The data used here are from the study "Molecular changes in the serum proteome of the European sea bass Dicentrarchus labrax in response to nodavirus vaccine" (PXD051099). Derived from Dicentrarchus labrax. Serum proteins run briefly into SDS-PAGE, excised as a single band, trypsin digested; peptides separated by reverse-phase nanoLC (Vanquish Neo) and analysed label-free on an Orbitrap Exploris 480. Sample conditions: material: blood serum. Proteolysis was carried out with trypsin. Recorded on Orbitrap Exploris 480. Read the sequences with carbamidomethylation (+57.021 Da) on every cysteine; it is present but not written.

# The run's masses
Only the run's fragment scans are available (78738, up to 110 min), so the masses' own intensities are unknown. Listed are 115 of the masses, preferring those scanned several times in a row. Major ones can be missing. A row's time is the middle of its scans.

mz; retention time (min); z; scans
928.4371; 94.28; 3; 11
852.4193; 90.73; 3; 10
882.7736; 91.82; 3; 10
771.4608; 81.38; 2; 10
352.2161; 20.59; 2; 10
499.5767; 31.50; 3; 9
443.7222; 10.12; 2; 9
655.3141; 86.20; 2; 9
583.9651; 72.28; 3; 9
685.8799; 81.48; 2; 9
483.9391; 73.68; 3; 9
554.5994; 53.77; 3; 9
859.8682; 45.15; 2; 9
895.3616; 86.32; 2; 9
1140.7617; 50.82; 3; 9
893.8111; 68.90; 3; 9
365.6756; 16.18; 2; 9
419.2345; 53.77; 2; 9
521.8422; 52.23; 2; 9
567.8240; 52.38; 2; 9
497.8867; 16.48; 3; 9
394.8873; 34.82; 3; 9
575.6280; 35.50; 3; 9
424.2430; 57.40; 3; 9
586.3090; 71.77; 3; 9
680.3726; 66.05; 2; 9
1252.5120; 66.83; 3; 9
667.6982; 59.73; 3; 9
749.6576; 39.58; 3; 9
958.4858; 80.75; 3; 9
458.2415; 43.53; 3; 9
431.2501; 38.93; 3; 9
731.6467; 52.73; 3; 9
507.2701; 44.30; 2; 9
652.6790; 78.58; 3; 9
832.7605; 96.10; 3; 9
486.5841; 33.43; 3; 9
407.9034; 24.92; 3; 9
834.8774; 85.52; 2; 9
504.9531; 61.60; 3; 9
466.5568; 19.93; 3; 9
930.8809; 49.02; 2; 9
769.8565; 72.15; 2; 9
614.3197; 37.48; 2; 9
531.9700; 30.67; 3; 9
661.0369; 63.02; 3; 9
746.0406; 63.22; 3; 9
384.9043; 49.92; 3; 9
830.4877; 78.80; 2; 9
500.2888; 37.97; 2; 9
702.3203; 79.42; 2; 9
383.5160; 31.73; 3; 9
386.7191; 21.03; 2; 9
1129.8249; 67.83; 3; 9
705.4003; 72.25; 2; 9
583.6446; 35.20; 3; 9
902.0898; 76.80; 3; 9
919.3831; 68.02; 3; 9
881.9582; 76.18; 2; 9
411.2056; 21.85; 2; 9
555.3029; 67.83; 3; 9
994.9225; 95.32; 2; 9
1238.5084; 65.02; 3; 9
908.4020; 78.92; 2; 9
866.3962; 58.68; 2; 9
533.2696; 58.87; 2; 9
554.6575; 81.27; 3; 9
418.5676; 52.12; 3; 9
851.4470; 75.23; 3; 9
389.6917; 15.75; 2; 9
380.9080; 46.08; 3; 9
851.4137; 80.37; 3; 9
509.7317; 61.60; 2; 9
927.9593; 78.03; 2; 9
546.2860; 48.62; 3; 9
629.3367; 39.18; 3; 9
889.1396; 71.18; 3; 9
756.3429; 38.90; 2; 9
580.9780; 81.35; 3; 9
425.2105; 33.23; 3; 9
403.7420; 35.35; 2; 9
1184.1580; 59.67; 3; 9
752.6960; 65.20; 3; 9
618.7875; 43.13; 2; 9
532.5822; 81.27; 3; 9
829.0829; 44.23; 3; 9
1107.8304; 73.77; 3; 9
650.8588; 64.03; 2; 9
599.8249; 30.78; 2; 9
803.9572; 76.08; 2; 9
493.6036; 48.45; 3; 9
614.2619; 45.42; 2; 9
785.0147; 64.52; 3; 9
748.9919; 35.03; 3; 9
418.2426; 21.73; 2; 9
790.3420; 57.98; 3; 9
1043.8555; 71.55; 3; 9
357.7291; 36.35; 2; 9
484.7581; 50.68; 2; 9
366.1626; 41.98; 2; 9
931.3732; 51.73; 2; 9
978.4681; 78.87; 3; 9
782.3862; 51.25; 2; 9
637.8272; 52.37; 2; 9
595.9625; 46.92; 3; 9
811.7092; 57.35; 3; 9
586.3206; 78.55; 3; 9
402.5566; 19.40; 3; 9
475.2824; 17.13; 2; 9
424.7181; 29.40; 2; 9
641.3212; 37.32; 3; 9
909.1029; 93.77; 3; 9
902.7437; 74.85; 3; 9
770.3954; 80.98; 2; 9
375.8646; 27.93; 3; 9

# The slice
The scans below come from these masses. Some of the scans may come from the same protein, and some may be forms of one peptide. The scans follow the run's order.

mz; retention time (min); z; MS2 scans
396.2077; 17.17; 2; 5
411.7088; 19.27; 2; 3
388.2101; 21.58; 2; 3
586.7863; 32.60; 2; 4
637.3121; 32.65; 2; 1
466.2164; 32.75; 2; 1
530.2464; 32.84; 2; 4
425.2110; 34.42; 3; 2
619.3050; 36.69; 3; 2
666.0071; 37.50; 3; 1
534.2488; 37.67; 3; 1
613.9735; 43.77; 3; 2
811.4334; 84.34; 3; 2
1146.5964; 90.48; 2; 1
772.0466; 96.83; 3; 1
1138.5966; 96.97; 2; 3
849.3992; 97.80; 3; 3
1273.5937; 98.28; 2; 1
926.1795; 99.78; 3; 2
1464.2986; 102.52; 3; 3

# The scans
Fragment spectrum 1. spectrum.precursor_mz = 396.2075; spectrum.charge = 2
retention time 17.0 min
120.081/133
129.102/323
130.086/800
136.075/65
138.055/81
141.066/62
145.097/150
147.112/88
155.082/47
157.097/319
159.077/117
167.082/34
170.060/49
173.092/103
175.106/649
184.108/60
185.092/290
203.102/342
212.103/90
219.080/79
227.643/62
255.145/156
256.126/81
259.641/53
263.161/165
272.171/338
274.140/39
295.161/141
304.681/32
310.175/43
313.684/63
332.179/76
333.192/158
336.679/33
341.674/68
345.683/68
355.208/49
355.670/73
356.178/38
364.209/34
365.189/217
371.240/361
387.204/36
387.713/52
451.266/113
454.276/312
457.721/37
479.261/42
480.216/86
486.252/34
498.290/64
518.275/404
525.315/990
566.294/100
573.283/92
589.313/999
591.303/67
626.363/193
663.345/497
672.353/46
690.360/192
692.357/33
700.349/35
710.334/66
Identified fragments: a(2) 175.106, b(2)-H2O 185.092, b(2) 203.102, y(4)-CH4SO²⁺ 227.643, y(2)-NH3 255.145, b(3)-H2O 256.126, y(4)²⁺ 259.641, y(5)-CH4SO²⁺ 263.161, y(2) 272.171, b(3) 274.140, y(5)²⁺ 295.161, y(6)-CH4SO²⁺ 313.684, y(6)-H2O²⁺ 336.679, y(6)²⁺ 345.683, prec-CH4SO²⁺ 364.209, y(3) 371.240, prec-H2O²⁺ 387.204, y(4)-CH4SO 454.276, y(4) 518.275, y(5)-CH4SO 525.315, y(5) 589.313, y(6)-CH4SO 626.363, y(6)-H2O 672.353, y(6) 690.360
Peptide call: TTAM[+15.9949]VPR
Posterior probability: 99%
Source protein: Angiotensinogen (agt, A0A8C4E112)
Likely co-fragmented peptide: RPTMSHFGQK [z=3] - y(1) 147.112, b(3) 355.208, y(4) 479.261, b(4) 486.252, b(5) 573.283

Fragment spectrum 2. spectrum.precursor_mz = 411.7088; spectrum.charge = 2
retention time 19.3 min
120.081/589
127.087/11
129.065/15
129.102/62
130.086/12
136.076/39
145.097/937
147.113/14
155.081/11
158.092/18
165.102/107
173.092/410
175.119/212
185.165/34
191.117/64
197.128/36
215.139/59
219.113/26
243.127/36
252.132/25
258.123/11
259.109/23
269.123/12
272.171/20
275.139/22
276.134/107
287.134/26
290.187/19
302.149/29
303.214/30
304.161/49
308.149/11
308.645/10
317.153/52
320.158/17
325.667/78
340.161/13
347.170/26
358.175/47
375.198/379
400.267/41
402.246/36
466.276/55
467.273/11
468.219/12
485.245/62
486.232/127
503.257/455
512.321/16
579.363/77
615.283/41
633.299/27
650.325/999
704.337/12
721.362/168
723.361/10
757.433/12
Identified fragments: imm. F 120.081, a(2) 145.097, b(2)-H2O 155.081, y(1)-NH3 158.092, b(2) 173.092, y(1) 175.119, int. AF-CO 191.117, int. AF 219.113, y(4)-H2O²⁺ 243.127, y(4)²⁺ 252.132, int. FQ 276.134, y(2)-NH3 287.134, b(3)-H2O 302.149, y(2) 304.161, y(5)-NH3²⁺ 317.153, b(3) 320.158, y(5)²⁺ 325.667, int. AFQ 347.170, y(3)-NH3 358.175, y(3) 375.198, y(4)-H2O 485.245, y(4)-NH3 486.232, y(4) 503.257, y(5)-NH3 633.299, y(5) 650.325, y(6)-NH3 704.337, y(6) 721.362
Peptide call: TAFQAER
Posterior probability: 99%
Source protein: Angiotensinogen (agt, A0A8C4E112)

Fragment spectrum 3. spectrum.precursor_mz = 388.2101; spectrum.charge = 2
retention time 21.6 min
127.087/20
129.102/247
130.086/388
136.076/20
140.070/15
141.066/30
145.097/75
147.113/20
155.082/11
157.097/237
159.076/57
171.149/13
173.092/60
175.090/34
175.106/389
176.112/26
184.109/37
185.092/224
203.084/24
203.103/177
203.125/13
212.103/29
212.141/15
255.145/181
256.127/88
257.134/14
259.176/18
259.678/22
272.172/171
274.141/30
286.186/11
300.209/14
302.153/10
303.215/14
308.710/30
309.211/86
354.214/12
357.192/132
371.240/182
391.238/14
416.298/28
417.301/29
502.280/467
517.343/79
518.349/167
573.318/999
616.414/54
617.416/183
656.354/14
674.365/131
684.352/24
Compared with scan 1, this peptide measures about 15.99 Da lighter. Recurring here: scan 1's b(2), b(3), y(2) and y(3). Shifted by that mass: that scan's y(4) to 502.280, y(5) to 573.318, y(6) to 674.365.
Identified fragments: int. TA-CO 145.097, int. TA-H2O 155.082, int. TA 173.092, int. AM-CO 175.090, a(2) 175.106, a(2) 13C 176.112, b(2)-H2O 185.092, int. AM 203.084, b(2) 203.103, y(2)-NH3 255.145, b(3)-H2O 256.127, y(2) 272.172, b(3) 274.141, int. AMV 302.153, y(3)-NH3 354.214, y(3) 371.240, y(4) 502.280, y(5) 573.318, y(6)-H2O 656.354, y(6) 674.365
Peptide call: TTAMVPR
Posterior probability: 99%
Source protein: Angiotensinogen (agt, A0A8C4E112)

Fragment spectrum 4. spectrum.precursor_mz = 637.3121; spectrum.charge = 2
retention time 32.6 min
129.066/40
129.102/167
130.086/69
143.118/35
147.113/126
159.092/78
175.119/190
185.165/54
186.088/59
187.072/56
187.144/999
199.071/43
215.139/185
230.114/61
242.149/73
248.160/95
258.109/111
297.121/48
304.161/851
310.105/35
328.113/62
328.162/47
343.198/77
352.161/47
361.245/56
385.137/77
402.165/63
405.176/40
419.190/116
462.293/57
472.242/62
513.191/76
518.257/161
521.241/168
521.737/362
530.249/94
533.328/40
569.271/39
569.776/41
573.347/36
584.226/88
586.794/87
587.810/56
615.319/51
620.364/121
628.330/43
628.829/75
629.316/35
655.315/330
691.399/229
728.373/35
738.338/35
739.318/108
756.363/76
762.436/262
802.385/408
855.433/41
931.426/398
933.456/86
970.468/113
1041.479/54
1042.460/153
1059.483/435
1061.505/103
Identified fragments: y(1) 175.119, a(2) 187.144, b(2) 215.139, int. QE-CO 230.114, int. LQ 242.149, int. QE 258.109, y(2) 304.161, y(5)²⁺ 328.162, b(3) 343.198, int. HVD 352.161, y(3)-NH3 402.165, int. QEF 405.176, y(3) 419.190, b(4) 472.242, y(4) 518.257, y(8)-H2O²⁺ 521.241, y(8)-NH3²⁺ 521.737, y(8)²⁺ 530.249, y(9)²⁺ 586.794, y(5) 655.315, a(6) 728.373, b(6) 756.363, y(6) 802.385, b(7) 855.433, y(7) 931.426, b(8) 970.468, y(8)-H2O 1041.479, y(8)-NH3 1042.460, y(8) 1059.483
Peptide call: TLQEFHVDER
Posterior probability: 99%
Source protein: Angiotensinogen (agt, A0A8C4E112)

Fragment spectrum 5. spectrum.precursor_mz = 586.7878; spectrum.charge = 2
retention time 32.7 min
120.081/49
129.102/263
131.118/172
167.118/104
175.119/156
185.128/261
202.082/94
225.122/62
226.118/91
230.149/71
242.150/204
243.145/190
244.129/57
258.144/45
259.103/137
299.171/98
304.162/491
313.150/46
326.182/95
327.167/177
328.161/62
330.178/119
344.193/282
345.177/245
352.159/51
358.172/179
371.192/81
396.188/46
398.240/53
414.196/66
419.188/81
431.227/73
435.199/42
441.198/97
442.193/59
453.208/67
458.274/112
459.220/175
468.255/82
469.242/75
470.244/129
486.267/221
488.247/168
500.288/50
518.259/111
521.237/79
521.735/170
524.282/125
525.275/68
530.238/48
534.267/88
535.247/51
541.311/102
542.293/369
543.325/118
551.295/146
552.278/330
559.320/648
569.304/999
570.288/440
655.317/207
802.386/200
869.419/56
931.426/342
Compared with scan 4, the neutral mass is about 101.05 Da lighter. Shared peaks include that scan's y(1), y(2), y(3), y(6) and y(7). Shifted by that mass: that scan's b(3) to 242.150 (b(2) here), b(4) to 371.192 (b(3) here), b(6) to 655.317 (b(5) here), b(8) to 869.419 (b(7) here).
Identified fragments: imm. F 120.081, y(1) 175.119, b(2)-NH3 225.122, b(2) 242.150, y(2) 304.162, b(5)²⁺ 328.161, int. HVD 352.159, b(3) 371.192, y(3) 419.188, b(4) 518.259, y(8)-H2O²⁺ 521.237, y(8)-NH3²⁺ 521.735, b(5) 655.317, y(6) 802.386, b(7) 869.419, y(7) 931.426
Peptide call: LQEFHVDER
Posterior probability: 99%
Source protein: Angiotensinogen (agt, A0A8C4E112)

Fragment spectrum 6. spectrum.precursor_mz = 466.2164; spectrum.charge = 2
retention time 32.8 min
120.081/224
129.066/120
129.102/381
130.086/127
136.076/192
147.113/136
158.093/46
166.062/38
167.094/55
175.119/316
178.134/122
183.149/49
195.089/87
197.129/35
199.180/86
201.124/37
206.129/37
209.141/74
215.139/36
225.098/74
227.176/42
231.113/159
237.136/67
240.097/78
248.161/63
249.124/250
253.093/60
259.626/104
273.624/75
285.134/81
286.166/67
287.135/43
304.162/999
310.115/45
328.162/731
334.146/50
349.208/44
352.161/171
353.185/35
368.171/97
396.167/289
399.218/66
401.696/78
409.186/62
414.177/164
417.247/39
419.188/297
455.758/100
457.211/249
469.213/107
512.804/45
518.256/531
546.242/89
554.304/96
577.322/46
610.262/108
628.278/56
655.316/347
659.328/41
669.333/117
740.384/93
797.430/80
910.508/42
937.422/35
Relative to scan 5, this peptide measures about 241.14 Da lighter. Shared peaks include that scan's y(1), y(2) and y(3). Shifted by that mass: scan 5's b(5) to 414.177 (b(3) here), b(7) to 628.278 (b(5) here).
Identified fragments: imm. F 120.081, y(1)-NH3 158.093, y(1) 175.119, int. HV-CO 209.141, int. HV 237.136, a(2) 249.124, int. FH 285.134, y(2)-NH3 287.135, y(2) 304.162, y(5)²⁺ 328.162, int. HVD 352.161, b(3)-H2O 396.167, y(6)²⁺ 401.696, b(3) 414.177, y(3) 419.188, prec-H2O²⁺ 457.211, y(4) 518.256, b(5)-H2O 610.262, b(5) 628.278, y(5) 655.316
Peptide call: EFHVDER
Posterior probability: 99%
Source protein: Angiotensinogen (agt, A0A8C4E112)

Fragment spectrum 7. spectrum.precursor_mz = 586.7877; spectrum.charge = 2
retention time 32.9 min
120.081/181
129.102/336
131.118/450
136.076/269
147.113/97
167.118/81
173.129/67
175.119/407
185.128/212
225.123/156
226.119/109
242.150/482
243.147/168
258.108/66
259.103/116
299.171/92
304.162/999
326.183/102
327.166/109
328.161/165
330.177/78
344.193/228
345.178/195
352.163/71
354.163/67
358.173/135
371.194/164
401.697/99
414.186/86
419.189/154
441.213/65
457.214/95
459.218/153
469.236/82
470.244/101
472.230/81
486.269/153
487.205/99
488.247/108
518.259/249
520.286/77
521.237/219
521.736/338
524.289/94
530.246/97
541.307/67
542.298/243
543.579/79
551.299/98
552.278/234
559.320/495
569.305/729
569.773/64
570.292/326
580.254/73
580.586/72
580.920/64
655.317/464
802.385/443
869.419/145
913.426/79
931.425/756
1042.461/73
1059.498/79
Same precursor as scan 5 and at about the same time. Shared peaks include that scan's b(5), b(5)²⁺, b(7), y(1), y(2), y(3), y(6) and y(7).
Identified fragments: imm. F 120.081, y(1) 175.119, b(2)-NH3 225.123, b(2) 242.150, int. QE 258.108, y(2) 304.162, b(5)²⁺ 328.161, int. HVD 352.163, b(3)-NH3 354.163, b(3) 371.194, y(6)²⁺ 401.697, y(3) 419.189, y(7)-H2O²⁺ 457.214, b(4) 518.259, y(8)-H2O²⁺ 521.237, y(8)-NH3²⁺ 521.736, y(8)²⁺ 530.246, b(5) 655.317, y(6) 802.385, b(7) 869.419, y(7)-H2O 913.426, y(7) 931.425, y(8)-NH3 1042.461, y(8) 1059.498
Peptide call: LQEFHVDER
Posterior probability: 99%
Source protein: Angiotensinogen (agt, A0A8C4E112)

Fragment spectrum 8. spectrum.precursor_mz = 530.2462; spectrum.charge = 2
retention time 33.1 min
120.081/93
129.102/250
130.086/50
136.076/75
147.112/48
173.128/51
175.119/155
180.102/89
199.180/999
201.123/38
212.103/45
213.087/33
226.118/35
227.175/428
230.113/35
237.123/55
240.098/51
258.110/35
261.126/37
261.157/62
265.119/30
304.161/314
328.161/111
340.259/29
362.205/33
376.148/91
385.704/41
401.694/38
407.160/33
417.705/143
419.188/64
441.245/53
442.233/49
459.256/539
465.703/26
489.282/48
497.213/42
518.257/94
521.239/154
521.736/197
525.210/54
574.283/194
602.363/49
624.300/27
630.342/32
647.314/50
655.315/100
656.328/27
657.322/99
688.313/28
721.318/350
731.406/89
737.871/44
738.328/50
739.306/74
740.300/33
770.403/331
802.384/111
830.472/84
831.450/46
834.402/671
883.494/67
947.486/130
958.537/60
Against scan 7, this peptide measures about 113.08 Da lighter. The peaks in common include scan 7's y(1), y(2), y(3), y(6) and y(6)²⁺. Shifted by that mass: scan 7's b(3) to 258.110 (b(2) here).
Identified fragments: imm. F 120.081, y(1) 175.119, a(2) 230.113, b(2)-H2O 240.098, b(2) 258.110, y(2) 304.161, y(5)²⁺ 328.161, y(6)²⁺ 401.694, y(3) 419.188, y(4) 518.257, prec-H2O²⁺ 521.239, prec-NH3²⁺ 521.736, b(4)-NH3 525.210, y(5) 655.315, b(6)-NH3 739.306, y(6) 802.384
Peptide call: QEFHVDER
Posterior probability: 99%
Source protein: Angiotensinogen (agt, A0A8C4E112)

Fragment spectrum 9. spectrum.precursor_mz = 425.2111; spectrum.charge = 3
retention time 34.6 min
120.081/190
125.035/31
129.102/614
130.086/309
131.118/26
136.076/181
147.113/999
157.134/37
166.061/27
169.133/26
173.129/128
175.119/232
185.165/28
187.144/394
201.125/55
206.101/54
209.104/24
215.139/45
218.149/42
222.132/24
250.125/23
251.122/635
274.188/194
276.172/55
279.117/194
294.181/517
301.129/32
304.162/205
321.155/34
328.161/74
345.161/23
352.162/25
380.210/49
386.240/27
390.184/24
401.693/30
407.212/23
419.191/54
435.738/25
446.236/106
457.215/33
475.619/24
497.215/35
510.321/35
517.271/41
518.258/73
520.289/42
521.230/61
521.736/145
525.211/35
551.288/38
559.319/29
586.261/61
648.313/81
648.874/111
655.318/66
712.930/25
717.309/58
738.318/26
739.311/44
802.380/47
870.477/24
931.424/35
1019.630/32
Same neutral mass as scan 4, at another charge, but 2 min later. Recurring here: scan 4's y(1), y(2), y(3), y(4), y(5), y(5)²⁺, y(6) and y(7).
Identified fragments: imm. F 120.081, y(1) 175.119, a(2) 187.144, b(2) 215.139, y(4)-NH3²⁺ 251.122, y(2) 304.162, y(5)²⁺ 328.161, int. HVD 352.162, y(6)²⁺ 401.693, y(3) 419.191, y(7)-H2O²⁺ 457.215, y(4) 518.258, y(8)-NH3²⁺ 521.736, y(5) 655.318, y(6) 802.380, y(7) 931.424
Peptide call: TLQEFHVDER
Posterior probability: 99%
Source protein: Angiotensinogen (agt, A0A8C4E112)

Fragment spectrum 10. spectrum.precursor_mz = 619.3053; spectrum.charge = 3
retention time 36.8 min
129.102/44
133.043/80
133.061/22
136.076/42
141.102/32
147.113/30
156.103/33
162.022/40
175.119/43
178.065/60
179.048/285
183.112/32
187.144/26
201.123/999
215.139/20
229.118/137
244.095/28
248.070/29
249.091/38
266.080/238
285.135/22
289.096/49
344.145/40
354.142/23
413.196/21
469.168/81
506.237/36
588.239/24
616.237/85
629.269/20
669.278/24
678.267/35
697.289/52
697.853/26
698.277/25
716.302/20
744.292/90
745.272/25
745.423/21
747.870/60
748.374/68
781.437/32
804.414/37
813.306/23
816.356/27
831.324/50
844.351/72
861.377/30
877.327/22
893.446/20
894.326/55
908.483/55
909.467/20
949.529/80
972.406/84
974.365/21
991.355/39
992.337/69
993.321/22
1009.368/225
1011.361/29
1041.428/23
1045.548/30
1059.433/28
Identified fragments: imm. Y 136.076, y(1) 175.119, b(2) 249.091, y(6) 745.423, y(12)²⁺ 747.870, y(12)²⁺ 13C 748.374, y(13)²⁺ 804.414, y(7) 908.483, y(8) 1045.548
Peptide call: M[+15.9949]TLTGQYHYLDDKVR
Posterior probability: 90%
Source protein: Angiotensinogen (agt, A0A8C4E112)
Likely co-fragmented peptide: DIDSEHFQSC [z=2] - y(1) 179.048, b(2) 229.118, y(2) 266.080, b(3) 344.145, y(5) 678.267, b(7) 844.351, b(8) 972.406, y(8) 1009.368, b(9) 1059.433

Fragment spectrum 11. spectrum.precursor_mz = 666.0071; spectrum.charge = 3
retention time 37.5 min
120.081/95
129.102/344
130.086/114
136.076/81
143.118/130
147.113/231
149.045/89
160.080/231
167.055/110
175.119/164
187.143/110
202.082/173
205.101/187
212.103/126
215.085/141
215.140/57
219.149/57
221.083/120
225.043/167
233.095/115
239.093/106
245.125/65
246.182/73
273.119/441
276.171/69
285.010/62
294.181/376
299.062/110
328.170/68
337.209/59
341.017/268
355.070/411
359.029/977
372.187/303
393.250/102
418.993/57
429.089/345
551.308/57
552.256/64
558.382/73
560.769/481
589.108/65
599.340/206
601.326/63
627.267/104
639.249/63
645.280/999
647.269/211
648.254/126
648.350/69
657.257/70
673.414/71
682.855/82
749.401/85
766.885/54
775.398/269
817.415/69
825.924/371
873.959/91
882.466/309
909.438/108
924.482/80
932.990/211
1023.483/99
Identified fragments: imm. Y 136.076, y(1) 175.119, a(2) 205.101, b(2)-H2O 215.085, b(2) 233.095, b(3)-H2O 328.170, y(5)²⁺ 337.209, y(4) 558.382, y(9)²⁺ 601.326, y(5) 673.414, y(10)²⁺ 682.855, y(12)-NH3²⁺ 766.885, y(12)²⁺ 775.398, y(13)-NH3²⁺ 817.415, y(13)²⁺ 825.924, y(14)-NH3²⁺ 873.959, y(14)²⁺ 882.466, y(15)-NH3²⁺ 924.482, y(15)²⁺ 932.990
Peptide call: MTLTGQYHYLDDKVRR
Posterior probability: 99%
Source protein: Angiotensinogen (agt, A0A8C4E112)

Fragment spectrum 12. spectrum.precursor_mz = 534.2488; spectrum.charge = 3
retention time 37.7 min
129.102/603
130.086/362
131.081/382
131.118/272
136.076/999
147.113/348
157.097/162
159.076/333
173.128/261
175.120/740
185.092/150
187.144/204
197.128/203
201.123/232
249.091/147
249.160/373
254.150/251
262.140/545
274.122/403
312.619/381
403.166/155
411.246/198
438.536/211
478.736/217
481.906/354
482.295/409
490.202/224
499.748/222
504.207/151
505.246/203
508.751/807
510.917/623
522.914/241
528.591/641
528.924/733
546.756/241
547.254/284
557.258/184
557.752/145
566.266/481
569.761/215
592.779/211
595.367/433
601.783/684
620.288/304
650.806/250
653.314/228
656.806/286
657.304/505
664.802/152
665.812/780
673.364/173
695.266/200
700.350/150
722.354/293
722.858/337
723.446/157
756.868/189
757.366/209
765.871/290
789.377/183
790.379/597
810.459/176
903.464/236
Compared with scan 10, this peptide measures about 255.17 Da lighter. The peaks in common include that scan's b(2). Shifted by that mass, divided by the ion's charge: scan 10's y(7) to 653.314 (y(5) here), y(8) to 790.379 (y(6) here), y(12)²⁺ to 620.288 (y(10)²⁺ here).
Identified fragments: y(1)-H2O 129.102, y(1)-NH3 130.086, imm. Y 136.076, y(1) 147.113, b(2)-CH4SO 185.092, b(2) 249.091, y(2) 262.140, y(9)²⁺ 569.761, y(10)²⁺ 620.288, y(5) 653.314, y(6) 790.379
Peptide call: M[+15.9949]TLTGQYHYLDDK
Posterior probability: 99%
Source protein: Angiotensinogen (agt, A0A8C4E112)

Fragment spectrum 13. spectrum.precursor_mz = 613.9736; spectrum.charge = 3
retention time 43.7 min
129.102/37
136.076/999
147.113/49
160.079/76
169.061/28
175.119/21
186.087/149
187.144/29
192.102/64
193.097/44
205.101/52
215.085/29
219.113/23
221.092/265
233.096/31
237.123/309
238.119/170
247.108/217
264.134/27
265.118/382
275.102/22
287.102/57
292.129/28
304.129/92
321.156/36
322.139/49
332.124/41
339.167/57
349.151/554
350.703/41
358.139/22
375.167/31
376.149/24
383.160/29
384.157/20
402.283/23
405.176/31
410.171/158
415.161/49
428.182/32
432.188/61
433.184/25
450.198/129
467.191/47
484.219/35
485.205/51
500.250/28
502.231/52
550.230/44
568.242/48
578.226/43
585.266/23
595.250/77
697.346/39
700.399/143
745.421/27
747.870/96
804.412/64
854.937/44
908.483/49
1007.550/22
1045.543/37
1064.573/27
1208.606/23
Compared with scan 10, this peptide measures about 16.00 Da lighter. Shared peaks include that scan's y(1), y(6), y(7), y(8), y(12)²⁺ and y(13)²⁺. Moved by the same mass: that scan's b(2) to 233.096.
Identified fragments: imm. Y 136.076, y(1) 175.119, a(2) 205.101, b(2)-H2O 215.085, b(2) 233.096, int. GQY 349.151, y(3) 402.283, int. TGQY 450.198, y(11)²⁺ 697.346, y(6) 745.421, y(12)²⁺ 747.870, y(13)²⁺ 804.412, y(14)²⁺ 854.937, y(7) 908.483, y(8) 1045.543, y(9) 1208.606
Peptide call: MTLTGQYHYLDDKVR
Posterior probability: 99%
Source protein: Angiotensinogen (agt, A0A8C4E112)

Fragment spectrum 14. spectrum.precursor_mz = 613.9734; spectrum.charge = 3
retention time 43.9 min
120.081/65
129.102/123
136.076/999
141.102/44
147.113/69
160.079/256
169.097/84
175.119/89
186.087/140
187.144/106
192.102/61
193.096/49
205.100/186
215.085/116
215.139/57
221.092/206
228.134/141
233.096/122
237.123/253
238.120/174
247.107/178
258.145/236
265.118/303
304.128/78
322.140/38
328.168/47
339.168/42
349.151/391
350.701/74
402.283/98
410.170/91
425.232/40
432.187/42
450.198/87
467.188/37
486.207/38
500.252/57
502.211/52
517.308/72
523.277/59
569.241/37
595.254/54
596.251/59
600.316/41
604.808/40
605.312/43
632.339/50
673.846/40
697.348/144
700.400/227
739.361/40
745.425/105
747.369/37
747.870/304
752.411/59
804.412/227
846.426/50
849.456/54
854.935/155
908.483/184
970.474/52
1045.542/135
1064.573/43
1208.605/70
Same precursor as scan 13 and at about the same time. Recurring here: that scan's y(6), y(7), y(8), y(9), y(11)²⁺, y(12)²⁺, y(13)²⁺ and y(14)²⁺.
Identified fragments: imm. Y 136.076, y(1) 175.119, int. GQ 186.087, int. TL-CO 187.144, a(2) 205.100, b(2)-H2O 215.085, int. TL 215.139, b(2) 233.096, b(3)-H2O 328.168, int. GQY 349.151, y(3) 402.283, int. TGQY 450.198, int. GQYH 486.207, y(4) 517.308, y(8)²⁺ 523.277, y(9)²⁺ 604.808, y(9)²⁺ 13C 605.312, y(5) 632.339, y(11)²⁺ 697.348, y(12)-NH3²⁺ 739.361, y(6) 745.425, y(12)²⁺ 747.870, y(13)²⁺ 804.412, y(14)-NH3²⁺ 846.426, y(14)²⁺ 854.935, y(7) 908.483, y(8) 1045.542, y(9) 1208.605
Peptide call: MTLTGQYHYLDDKVR
Posterior probability: 99%
Source protein: Angiotensinogen (agt, A0A8C4E112)

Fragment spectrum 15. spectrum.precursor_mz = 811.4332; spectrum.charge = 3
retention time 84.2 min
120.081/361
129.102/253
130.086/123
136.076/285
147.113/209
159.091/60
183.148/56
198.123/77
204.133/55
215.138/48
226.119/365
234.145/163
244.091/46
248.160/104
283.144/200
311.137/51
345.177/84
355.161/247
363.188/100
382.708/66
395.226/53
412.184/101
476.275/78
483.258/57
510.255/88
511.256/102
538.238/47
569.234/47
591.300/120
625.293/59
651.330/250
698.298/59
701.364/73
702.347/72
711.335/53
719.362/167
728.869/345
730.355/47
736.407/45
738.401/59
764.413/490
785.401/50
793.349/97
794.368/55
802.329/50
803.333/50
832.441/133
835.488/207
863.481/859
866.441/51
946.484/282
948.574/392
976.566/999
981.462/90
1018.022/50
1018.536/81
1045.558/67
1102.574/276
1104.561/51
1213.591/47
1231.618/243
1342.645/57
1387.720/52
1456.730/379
Identified fragments: y(1)-H2O 129.102, y(1)-NH3 130.086, imm. Y 136.076, y(1) 147.113, int. PQ-CO 198.123, int. PQ 226.119, y(2) 234.145, int. QD 244.091, y(3)-H2O 345.177, int. PQE 355.161, y(3) 363.188, b(6)²⁺ 382.708, int. PQEG 412.184, y(4) 476.275, y(5) 591.300, int. PQEGVN 625.293, b(5) 651.330, y(6) 719.362, y(13)²⁺ 728.869, b(6) 764.413, y(7) 832.441, a(7) 835.488, b(7) 863.481, y(8) 946.484, a(8) 948.574, b(8) 976.566, y(9) 1045.558, y(10) 1102.574, y(11) 1231.618, y(12)-NH3 1342.645, y(13) 1456.730
Peptide call: RSYMLLVLPQEGVNIQDIESK
Posterior probability: 99%
Source protein: Angiotensinogen (agt, A0A8C4E112)

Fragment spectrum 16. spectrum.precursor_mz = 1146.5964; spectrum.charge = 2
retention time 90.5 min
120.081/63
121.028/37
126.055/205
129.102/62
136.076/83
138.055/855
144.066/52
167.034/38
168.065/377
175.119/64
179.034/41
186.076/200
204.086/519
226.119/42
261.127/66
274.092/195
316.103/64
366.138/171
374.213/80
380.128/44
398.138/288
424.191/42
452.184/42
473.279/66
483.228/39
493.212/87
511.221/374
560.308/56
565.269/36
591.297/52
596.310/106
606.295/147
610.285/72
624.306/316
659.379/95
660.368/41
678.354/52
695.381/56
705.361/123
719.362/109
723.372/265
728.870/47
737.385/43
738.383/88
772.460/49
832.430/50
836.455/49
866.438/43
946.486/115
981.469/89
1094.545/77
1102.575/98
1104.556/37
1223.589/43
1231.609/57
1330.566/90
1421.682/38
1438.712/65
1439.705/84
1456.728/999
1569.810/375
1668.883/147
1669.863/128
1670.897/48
Against scan 15, this peptide measures about 140.10 Da lighter. The peaks in common include scan 15's y(5), y(6), y(7), y(8), y(10), y(11), y(13) and y(13)²⁺. Shifted by that mass: scan 15's b(5) to 511.221 (b(4) here), b(6) to 624.306 (b(5) here), b(7) to 723.372 (b(6) here), b(8) to 836.455 (b(7) here).
Identified fragments: y(1)-H2O 129.102, imm. Y 136.076, int. PQ 226.119, int. M[+15.9949]L 261.127, int. M[+15.9949]LL 374.213, b(3)-H2O 380.128, b(3) 398.138, int. YM[+15.9949]L 424.191, int. M[+15.9949]LLV 473.279, a(4) 483.228, b(4)-H2O 493.212, b(4) 511.221, b(5)-CH4SO 560.308, y(5) 591.297, a(5) 596.310, b(5)-H2O 606.295, b(5) 624.306, b(6)-CH4SO 659.379, a(6) 695.381, b(6)-H2O 705.361, y(6) 719.362, b(6) 723.372, y(13)²⁺ 728.870, b(7)-CH4SO 772.460, y(7) 832.430, b(7) 836.455, y(8) 946.486, y(10) 1102.575, y(11) 1231.609, y(13)-H2O 1438.712, y(13)-NH3 1439.705, y(13) 1456.728, y(14) 1569.810, y(15) 1668.883
Peptide call: SYM[+15.9949]LLVLPQEGVNIQDIESK
Posterior probability: 99%
Source protein: Angiotensinogen (agt, A0A8C4E112)

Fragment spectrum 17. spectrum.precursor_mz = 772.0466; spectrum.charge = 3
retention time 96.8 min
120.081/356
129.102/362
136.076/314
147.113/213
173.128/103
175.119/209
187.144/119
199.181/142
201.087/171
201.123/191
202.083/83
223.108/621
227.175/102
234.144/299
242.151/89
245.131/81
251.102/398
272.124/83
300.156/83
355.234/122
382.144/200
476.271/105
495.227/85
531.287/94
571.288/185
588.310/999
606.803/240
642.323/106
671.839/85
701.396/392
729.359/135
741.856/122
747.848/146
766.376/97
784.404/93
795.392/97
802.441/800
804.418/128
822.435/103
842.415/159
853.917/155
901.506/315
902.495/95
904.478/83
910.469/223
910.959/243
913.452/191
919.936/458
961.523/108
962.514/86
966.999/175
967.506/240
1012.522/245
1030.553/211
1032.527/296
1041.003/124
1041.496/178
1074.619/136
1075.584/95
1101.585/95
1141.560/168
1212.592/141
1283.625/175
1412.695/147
Identified fragments: y(1)-H2O 129.102, imm. Y 136.076, y(1) 147.113, a(2) 223.108, y(2) 234.144, b(2) 251.102, b(3) 382.144, y(4) 476.271, b(4) 495.227, y(13)²⁺ 747.848, prec-NH3³⁺ 766.376, y(15)²⁺ 853.917, y(17)²⁺ 966.999, y(17)²⁺ 13C 967.506, y(18)²⁺ 1032.527
Peptide call: SYMLLVLPQEGVNIQDIESK with a calcium ion in place of two protons (+37.947 Da) (unlocalised)
Posterior probability: 40%
Source protein: Angiotensinogen (agt, A0A8C4E112), if the peptide is right

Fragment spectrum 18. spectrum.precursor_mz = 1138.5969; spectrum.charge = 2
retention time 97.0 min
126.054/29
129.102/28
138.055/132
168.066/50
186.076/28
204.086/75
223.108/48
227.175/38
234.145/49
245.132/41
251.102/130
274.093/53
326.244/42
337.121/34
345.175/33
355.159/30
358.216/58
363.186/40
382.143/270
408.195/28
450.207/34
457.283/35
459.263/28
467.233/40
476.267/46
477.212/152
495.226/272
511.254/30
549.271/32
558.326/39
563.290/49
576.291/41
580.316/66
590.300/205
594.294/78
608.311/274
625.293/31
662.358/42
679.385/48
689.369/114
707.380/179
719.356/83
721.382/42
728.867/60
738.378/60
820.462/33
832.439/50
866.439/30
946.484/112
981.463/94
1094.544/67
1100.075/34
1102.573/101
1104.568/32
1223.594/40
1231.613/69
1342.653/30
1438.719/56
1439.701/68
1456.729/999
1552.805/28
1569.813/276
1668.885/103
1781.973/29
Relative to scan 16, this peptide measures about 16.00 Da lighter. Shared peaks include that scan's y(7), y(8), y(10), y(11), y(13), y(13)²⁺, y(14) and y(15). Shifted by that mass: scan 16's b(3) to 382.143, b(4) to 495.226, b(5) to 608.311, b(6) to 707.380, b(7) to 820.462.
Identified fragments: y(1)-H2O 129.102, a(2) 223.108, int. LL 227.175, y(2) 234.145, int. ML 245.132, b(2) 251.102, int. LLV 326.244, y(3)-H2O 345.175, int. PQE 355.159, int. MLL 358.216, y(3) 363.186, b(3) 382.143, int. YML 408.195, int. MLLV 457.283, a(4) 467.233, y(4) 476.267, b(4)-H2O 477.212, b(4) 495.226, int. PQEGV 511.254, a(5) 580.316, b(5)-H2O 590.300, b(5) 608.311, int. PQEGVN 625.293, a(6) 679.385, b(6)-H2O 689.369, b(6) 707.380, y(6) 719.356, y(13)²⁺ 728.867, b(7) 820.462, y(7) 832.439, y(8) 946.484, y(10) 1102.573, y(11) 1231.613, y(12)-NH3 1342.653, y(13)-H2O 1438.719, y(13)-NH3 1439.701, y(13) 1456.729, y(14) 1569.813, y(15) 1668.885, y(16) 1781.973
Peptide call: SYMLLVLPQEGVNIQDIESK
Posterior probability: 99%
Source protein: Angiotensinogen (agt, A0A8C4E112)

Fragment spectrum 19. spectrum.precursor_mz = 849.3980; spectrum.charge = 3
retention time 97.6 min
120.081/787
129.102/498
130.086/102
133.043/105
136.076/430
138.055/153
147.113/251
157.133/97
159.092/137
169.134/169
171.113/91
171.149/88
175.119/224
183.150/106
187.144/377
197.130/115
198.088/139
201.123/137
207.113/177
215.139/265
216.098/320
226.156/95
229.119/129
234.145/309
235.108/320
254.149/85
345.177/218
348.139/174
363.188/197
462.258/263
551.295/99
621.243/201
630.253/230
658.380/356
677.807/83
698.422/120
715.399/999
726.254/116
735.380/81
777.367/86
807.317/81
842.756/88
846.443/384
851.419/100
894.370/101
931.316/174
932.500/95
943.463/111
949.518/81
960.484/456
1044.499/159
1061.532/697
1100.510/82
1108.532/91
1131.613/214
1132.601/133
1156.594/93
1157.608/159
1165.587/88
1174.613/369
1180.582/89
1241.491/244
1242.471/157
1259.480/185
Identified fragments: imm. F 120.081, y(1)-H2O 129.102, y(1)-NH3 130.086, y(1) 147.113, int. PV-CO 169.134, int. TL-CO 187.144, int. PV 197.130, int. NT-H2O 198.088, int. DL-CO 201.123, a(2) 207.113, int. TL 215.139, int. NT 216.098, int. DL 229.119, y(2) 234.145, b(2) 235.108, int. GPV 254.149, y(3)-H2O 345.177, b(3)-H2O 348.139, y(3) 363.188, y(4) 462.258, y(6) 658.380, y(7) 715.399, y(8) 846.443, b(8) 931.316, y(9)-NH3 943.463, y(9) 960.484, y(10)-NH3 1044.499, y(10) 1061.532, y(11)-H2O 1156.594, y(11) 1174.613, b(11)-H2O 1241.491, b(11)-NH3 1242.471
Peptide call: FSMSSEM[+15.9949]DLNTLLTNMGPVVESK
Posterior probability: 95%
Source protein: Angiotensinogen (agt, A0A8C4E112)

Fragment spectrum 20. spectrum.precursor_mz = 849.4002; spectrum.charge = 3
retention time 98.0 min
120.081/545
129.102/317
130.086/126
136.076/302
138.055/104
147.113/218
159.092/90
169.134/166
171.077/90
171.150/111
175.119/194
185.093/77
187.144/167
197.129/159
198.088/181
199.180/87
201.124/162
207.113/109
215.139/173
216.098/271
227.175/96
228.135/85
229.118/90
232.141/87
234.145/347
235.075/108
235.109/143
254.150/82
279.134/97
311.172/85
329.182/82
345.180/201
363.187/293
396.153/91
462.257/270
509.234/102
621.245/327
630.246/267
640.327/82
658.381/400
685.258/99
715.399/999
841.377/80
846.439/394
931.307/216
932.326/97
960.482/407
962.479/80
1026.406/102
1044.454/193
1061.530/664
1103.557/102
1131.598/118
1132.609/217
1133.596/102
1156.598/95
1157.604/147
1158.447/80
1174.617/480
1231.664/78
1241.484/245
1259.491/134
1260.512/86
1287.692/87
The same precursor as scan 19 and at about the same time. A modification may sit on another residue here, which would move the fragments between the two sites. The peaks in common include scan 19's y(3), y(4), y(6), y(7), y(8), y(9), y(10) and y(11).
Identified fragments: imm. F 120.081, y(1)-H2O 129.102, y(1)-NH3 130.086, y(1) 147.113, int. PV-CO 169.134, int. TL-CO 187.144, int. PV 197.129, int. NT-H2O 198.088, int. LL-CO 199.180, int. DL-CO 201.124, a(2) 207.113, int. TL 215.139, int. NT 216.098, int. LL 227.175, int. LN 228.135, int. DL 229.118, y(2) 234.145, int. SM[+15.9949] 235.075, b(2) 235.109, int. GPV 254.150, int. LNT-H2O 311.172, int. LNT 329.182, y(3)-H2O 345.180, y(3) 363.187, y(4) 462.257, y(6) 658.381, b(6) 685.258, y(7) 715.399, y(8) 846.439, y(9) 960.482, y(10) 1061.530, y(11)-H2O 1156.598, b(10) 1158.447, y(11) 1174.617, b(11)-H2O 1241.484, b(11) 1259.491, y(12) 1287.692
Peptide call: FSM[+15.9949]SSEMDLNTLLTNMGPVVESK
Posterior probability: 75%
Other possibilities: FSMSSEM[+15.9949]DLNTLLTNMGPVVESK, probability 25%
The fragments leave the site open.
Source protein: Angiotensinogen (agt, A0A8C4E112)

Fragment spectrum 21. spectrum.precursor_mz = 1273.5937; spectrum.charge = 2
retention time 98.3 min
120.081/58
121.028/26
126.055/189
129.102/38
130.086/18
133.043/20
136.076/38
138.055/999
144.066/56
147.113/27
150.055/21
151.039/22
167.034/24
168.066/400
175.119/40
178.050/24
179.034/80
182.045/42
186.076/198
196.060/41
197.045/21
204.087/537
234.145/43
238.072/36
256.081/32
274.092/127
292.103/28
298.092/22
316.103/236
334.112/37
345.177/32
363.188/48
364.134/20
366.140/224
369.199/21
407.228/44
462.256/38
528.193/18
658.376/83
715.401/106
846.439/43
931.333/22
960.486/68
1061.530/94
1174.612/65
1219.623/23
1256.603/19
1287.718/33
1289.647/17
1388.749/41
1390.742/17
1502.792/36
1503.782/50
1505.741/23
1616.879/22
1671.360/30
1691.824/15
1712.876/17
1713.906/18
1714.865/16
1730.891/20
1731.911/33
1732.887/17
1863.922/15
The same neutral mass as scan 19, at another charge. A modification may sit on another residue here, which would move the fragments between the two sites. Shared peaks include that scan's y(3), y(4), y(6), y(7), y(8), y(9), y(10) and y(11).
Identified fragments: imm. F 120.081, y(1)-H2O 129.102, y(1)-NH3 130.086, y(1) 147.113, y(2) 234.145, y(3)-H2O 345.177, y(3) 363.188, b(3)-H2O 364.134, y(4) 462.256, y(6) 658.376, y(7) 715.401, y(8) 846.439, y(9) 960.486, y(10) 1061.530, y(11) 1174.612, y(13) 1388.749, y(14) 1502.792, y(16)-H2O 1712.876, y(16) 1730.891
Peptide call: FSM[+15.9949]SSEMDLNTLLTNMGPVVESK
Posterior probability: 90%
Other possibilities: FSMSSEM[+15.9949]DLNTLLTNMGPVVESK, probability 10%
The fragments leave the site open.
Source protein: Angiotensinogen (agt, A0A8C4E112)

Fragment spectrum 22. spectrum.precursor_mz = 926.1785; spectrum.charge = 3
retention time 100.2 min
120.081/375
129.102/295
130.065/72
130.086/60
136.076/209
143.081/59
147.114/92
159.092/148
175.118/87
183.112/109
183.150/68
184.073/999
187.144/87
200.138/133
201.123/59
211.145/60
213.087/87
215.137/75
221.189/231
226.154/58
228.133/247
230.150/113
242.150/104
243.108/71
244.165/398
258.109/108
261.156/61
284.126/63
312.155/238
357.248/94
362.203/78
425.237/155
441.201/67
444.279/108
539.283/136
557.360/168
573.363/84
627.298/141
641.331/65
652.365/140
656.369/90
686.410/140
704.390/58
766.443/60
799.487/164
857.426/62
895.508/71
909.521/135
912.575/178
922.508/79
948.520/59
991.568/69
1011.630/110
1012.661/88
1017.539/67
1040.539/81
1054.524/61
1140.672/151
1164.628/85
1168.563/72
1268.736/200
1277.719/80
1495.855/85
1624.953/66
Identified fragments: y(1)-H2O 129.102, y(1)-NH3 130.086, y(1) 147.114, imm. W 159.092, a(2) 200.138, y(2)-H2O 226.154, b(2) 228.133, y(2) 244.165, int. PDV 312.155, y(3) 357.248, int. PDVI 425.237, y(4) 444.279, b(5) 539.283, y(5) 557.360, int. PDVISD 627.298, b(6) 652.365, y(6) 686.410, y(7) 799.487, y(8) 912.575, y(9) 1011.630, y(10) 1140.672, y(11) 1268.736, y(13) 1495.855
Peptide call: LNPDVISDWLQNLQEVLLELSLPK
Posterior probability: 98%
Source protein: Angiotensinogen (agt, A0A8C4E112)

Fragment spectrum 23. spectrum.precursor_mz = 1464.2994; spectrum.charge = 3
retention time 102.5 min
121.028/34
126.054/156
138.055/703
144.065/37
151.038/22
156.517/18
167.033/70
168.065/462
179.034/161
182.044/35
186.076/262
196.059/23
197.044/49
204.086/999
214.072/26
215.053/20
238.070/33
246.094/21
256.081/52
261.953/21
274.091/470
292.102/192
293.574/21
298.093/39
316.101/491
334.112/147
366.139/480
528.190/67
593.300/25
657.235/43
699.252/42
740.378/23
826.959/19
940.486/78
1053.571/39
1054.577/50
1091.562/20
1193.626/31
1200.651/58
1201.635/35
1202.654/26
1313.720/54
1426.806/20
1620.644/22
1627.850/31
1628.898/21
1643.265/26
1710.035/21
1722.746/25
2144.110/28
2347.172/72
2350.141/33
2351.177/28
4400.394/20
Identified fragments: ox HexNAc fragment 138.055, ox HexNAc fragment 144.065, ox HexNAc-2H2O 168.065, ox HexNAc-H2O 186.076, ox HexNAc 204.086, ox NeuAc-H2O 274.091, ox NeuAc 292.102, ox HexHexNAc 366.139, ox Hex2HexNAc 528.190, y(5) 593.300, ox HexHexNAcNeuAc 657.235, y(6) 740.378, y(8) 940.486, y(9) 1053.571, y(9) 13C 1054.577, y(10) 1200.651, y(11) 1313.720, y(12) 1426.806, Y0 2144.110, Y1 2347.172
Peptide call: DLN[+2245.7990]SSSNLLFLSLFNFQGK selected as M+1
Posterior probability: 90%
Source protein: Angiotensinogen (agt, A0A8C4E112)

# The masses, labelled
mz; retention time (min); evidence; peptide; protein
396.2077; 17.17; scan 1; TTAM[+15.9949]VPR; agt
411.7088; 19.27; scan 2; TAFQAER; agt
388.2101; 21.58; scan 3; TTAMVPR; agt
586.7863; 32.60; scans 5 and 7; LQEFHVDER; agt
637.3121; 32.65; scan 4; TLQEFHVDER; agt
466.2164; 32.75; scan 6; EFHVDER; agt
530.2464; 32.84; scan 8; QEFHVDER; agt
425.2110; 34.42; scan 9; TLQEFHVDER; agt
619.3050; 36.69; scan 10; M[+15.9949]TLTGQYHYLDDKVR; agt
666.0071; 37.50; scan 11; MTLTGQYHYLDDKVRR; agt
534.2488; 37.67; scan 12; M[+15.9949]TLTGQYHYLDDK; agt
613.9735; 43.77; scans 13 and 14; MTLTGQYHYLDDKVR; agt
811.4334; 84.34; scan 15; RSYMLLVLPQEGVNIQDIESK; agt
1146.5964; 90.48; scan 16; SYM[+15.9949]LLVLPQEGVNIQDIESK; agt
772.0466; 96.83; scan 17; SYMLLVLPQEGVNIQDIESK + a calcium ion in place of two protons (+37.947 Da) (site open) (only a guess); agt, if the peptide is right
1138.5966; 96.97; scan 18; SYMLLVLPQEGVNIQDIESK; agt
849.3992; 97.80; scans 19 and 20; FSMSSEM[+15.9949]DLNTLLTNMGPVVESK; agt
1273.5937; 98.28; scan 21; FSM[+15.9949]SSEMDLNTLLTNMGPVVESK (site uncertain); agt
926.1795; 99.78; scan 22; LNPDVISDWLQNLQEVLLELSLPK; agt
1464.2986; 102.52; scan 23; DLN[+2245.7990]SSSNLLFLSLFNFQGK selected as M+1; agt

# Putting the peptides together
- Scans 1, 2, 3, 4, 5, 6, 7, 8, 9, 10, 11, 12, 13, 14, 15, 16, 18, 19, 20, 21, 22 and 23: 14 peptides of Angiotensinogen (agt, A0A8C4E112). These scans cover residues 245-263, 266-305 and 316-383 of its 462 residues. Scan 17 may belong here too.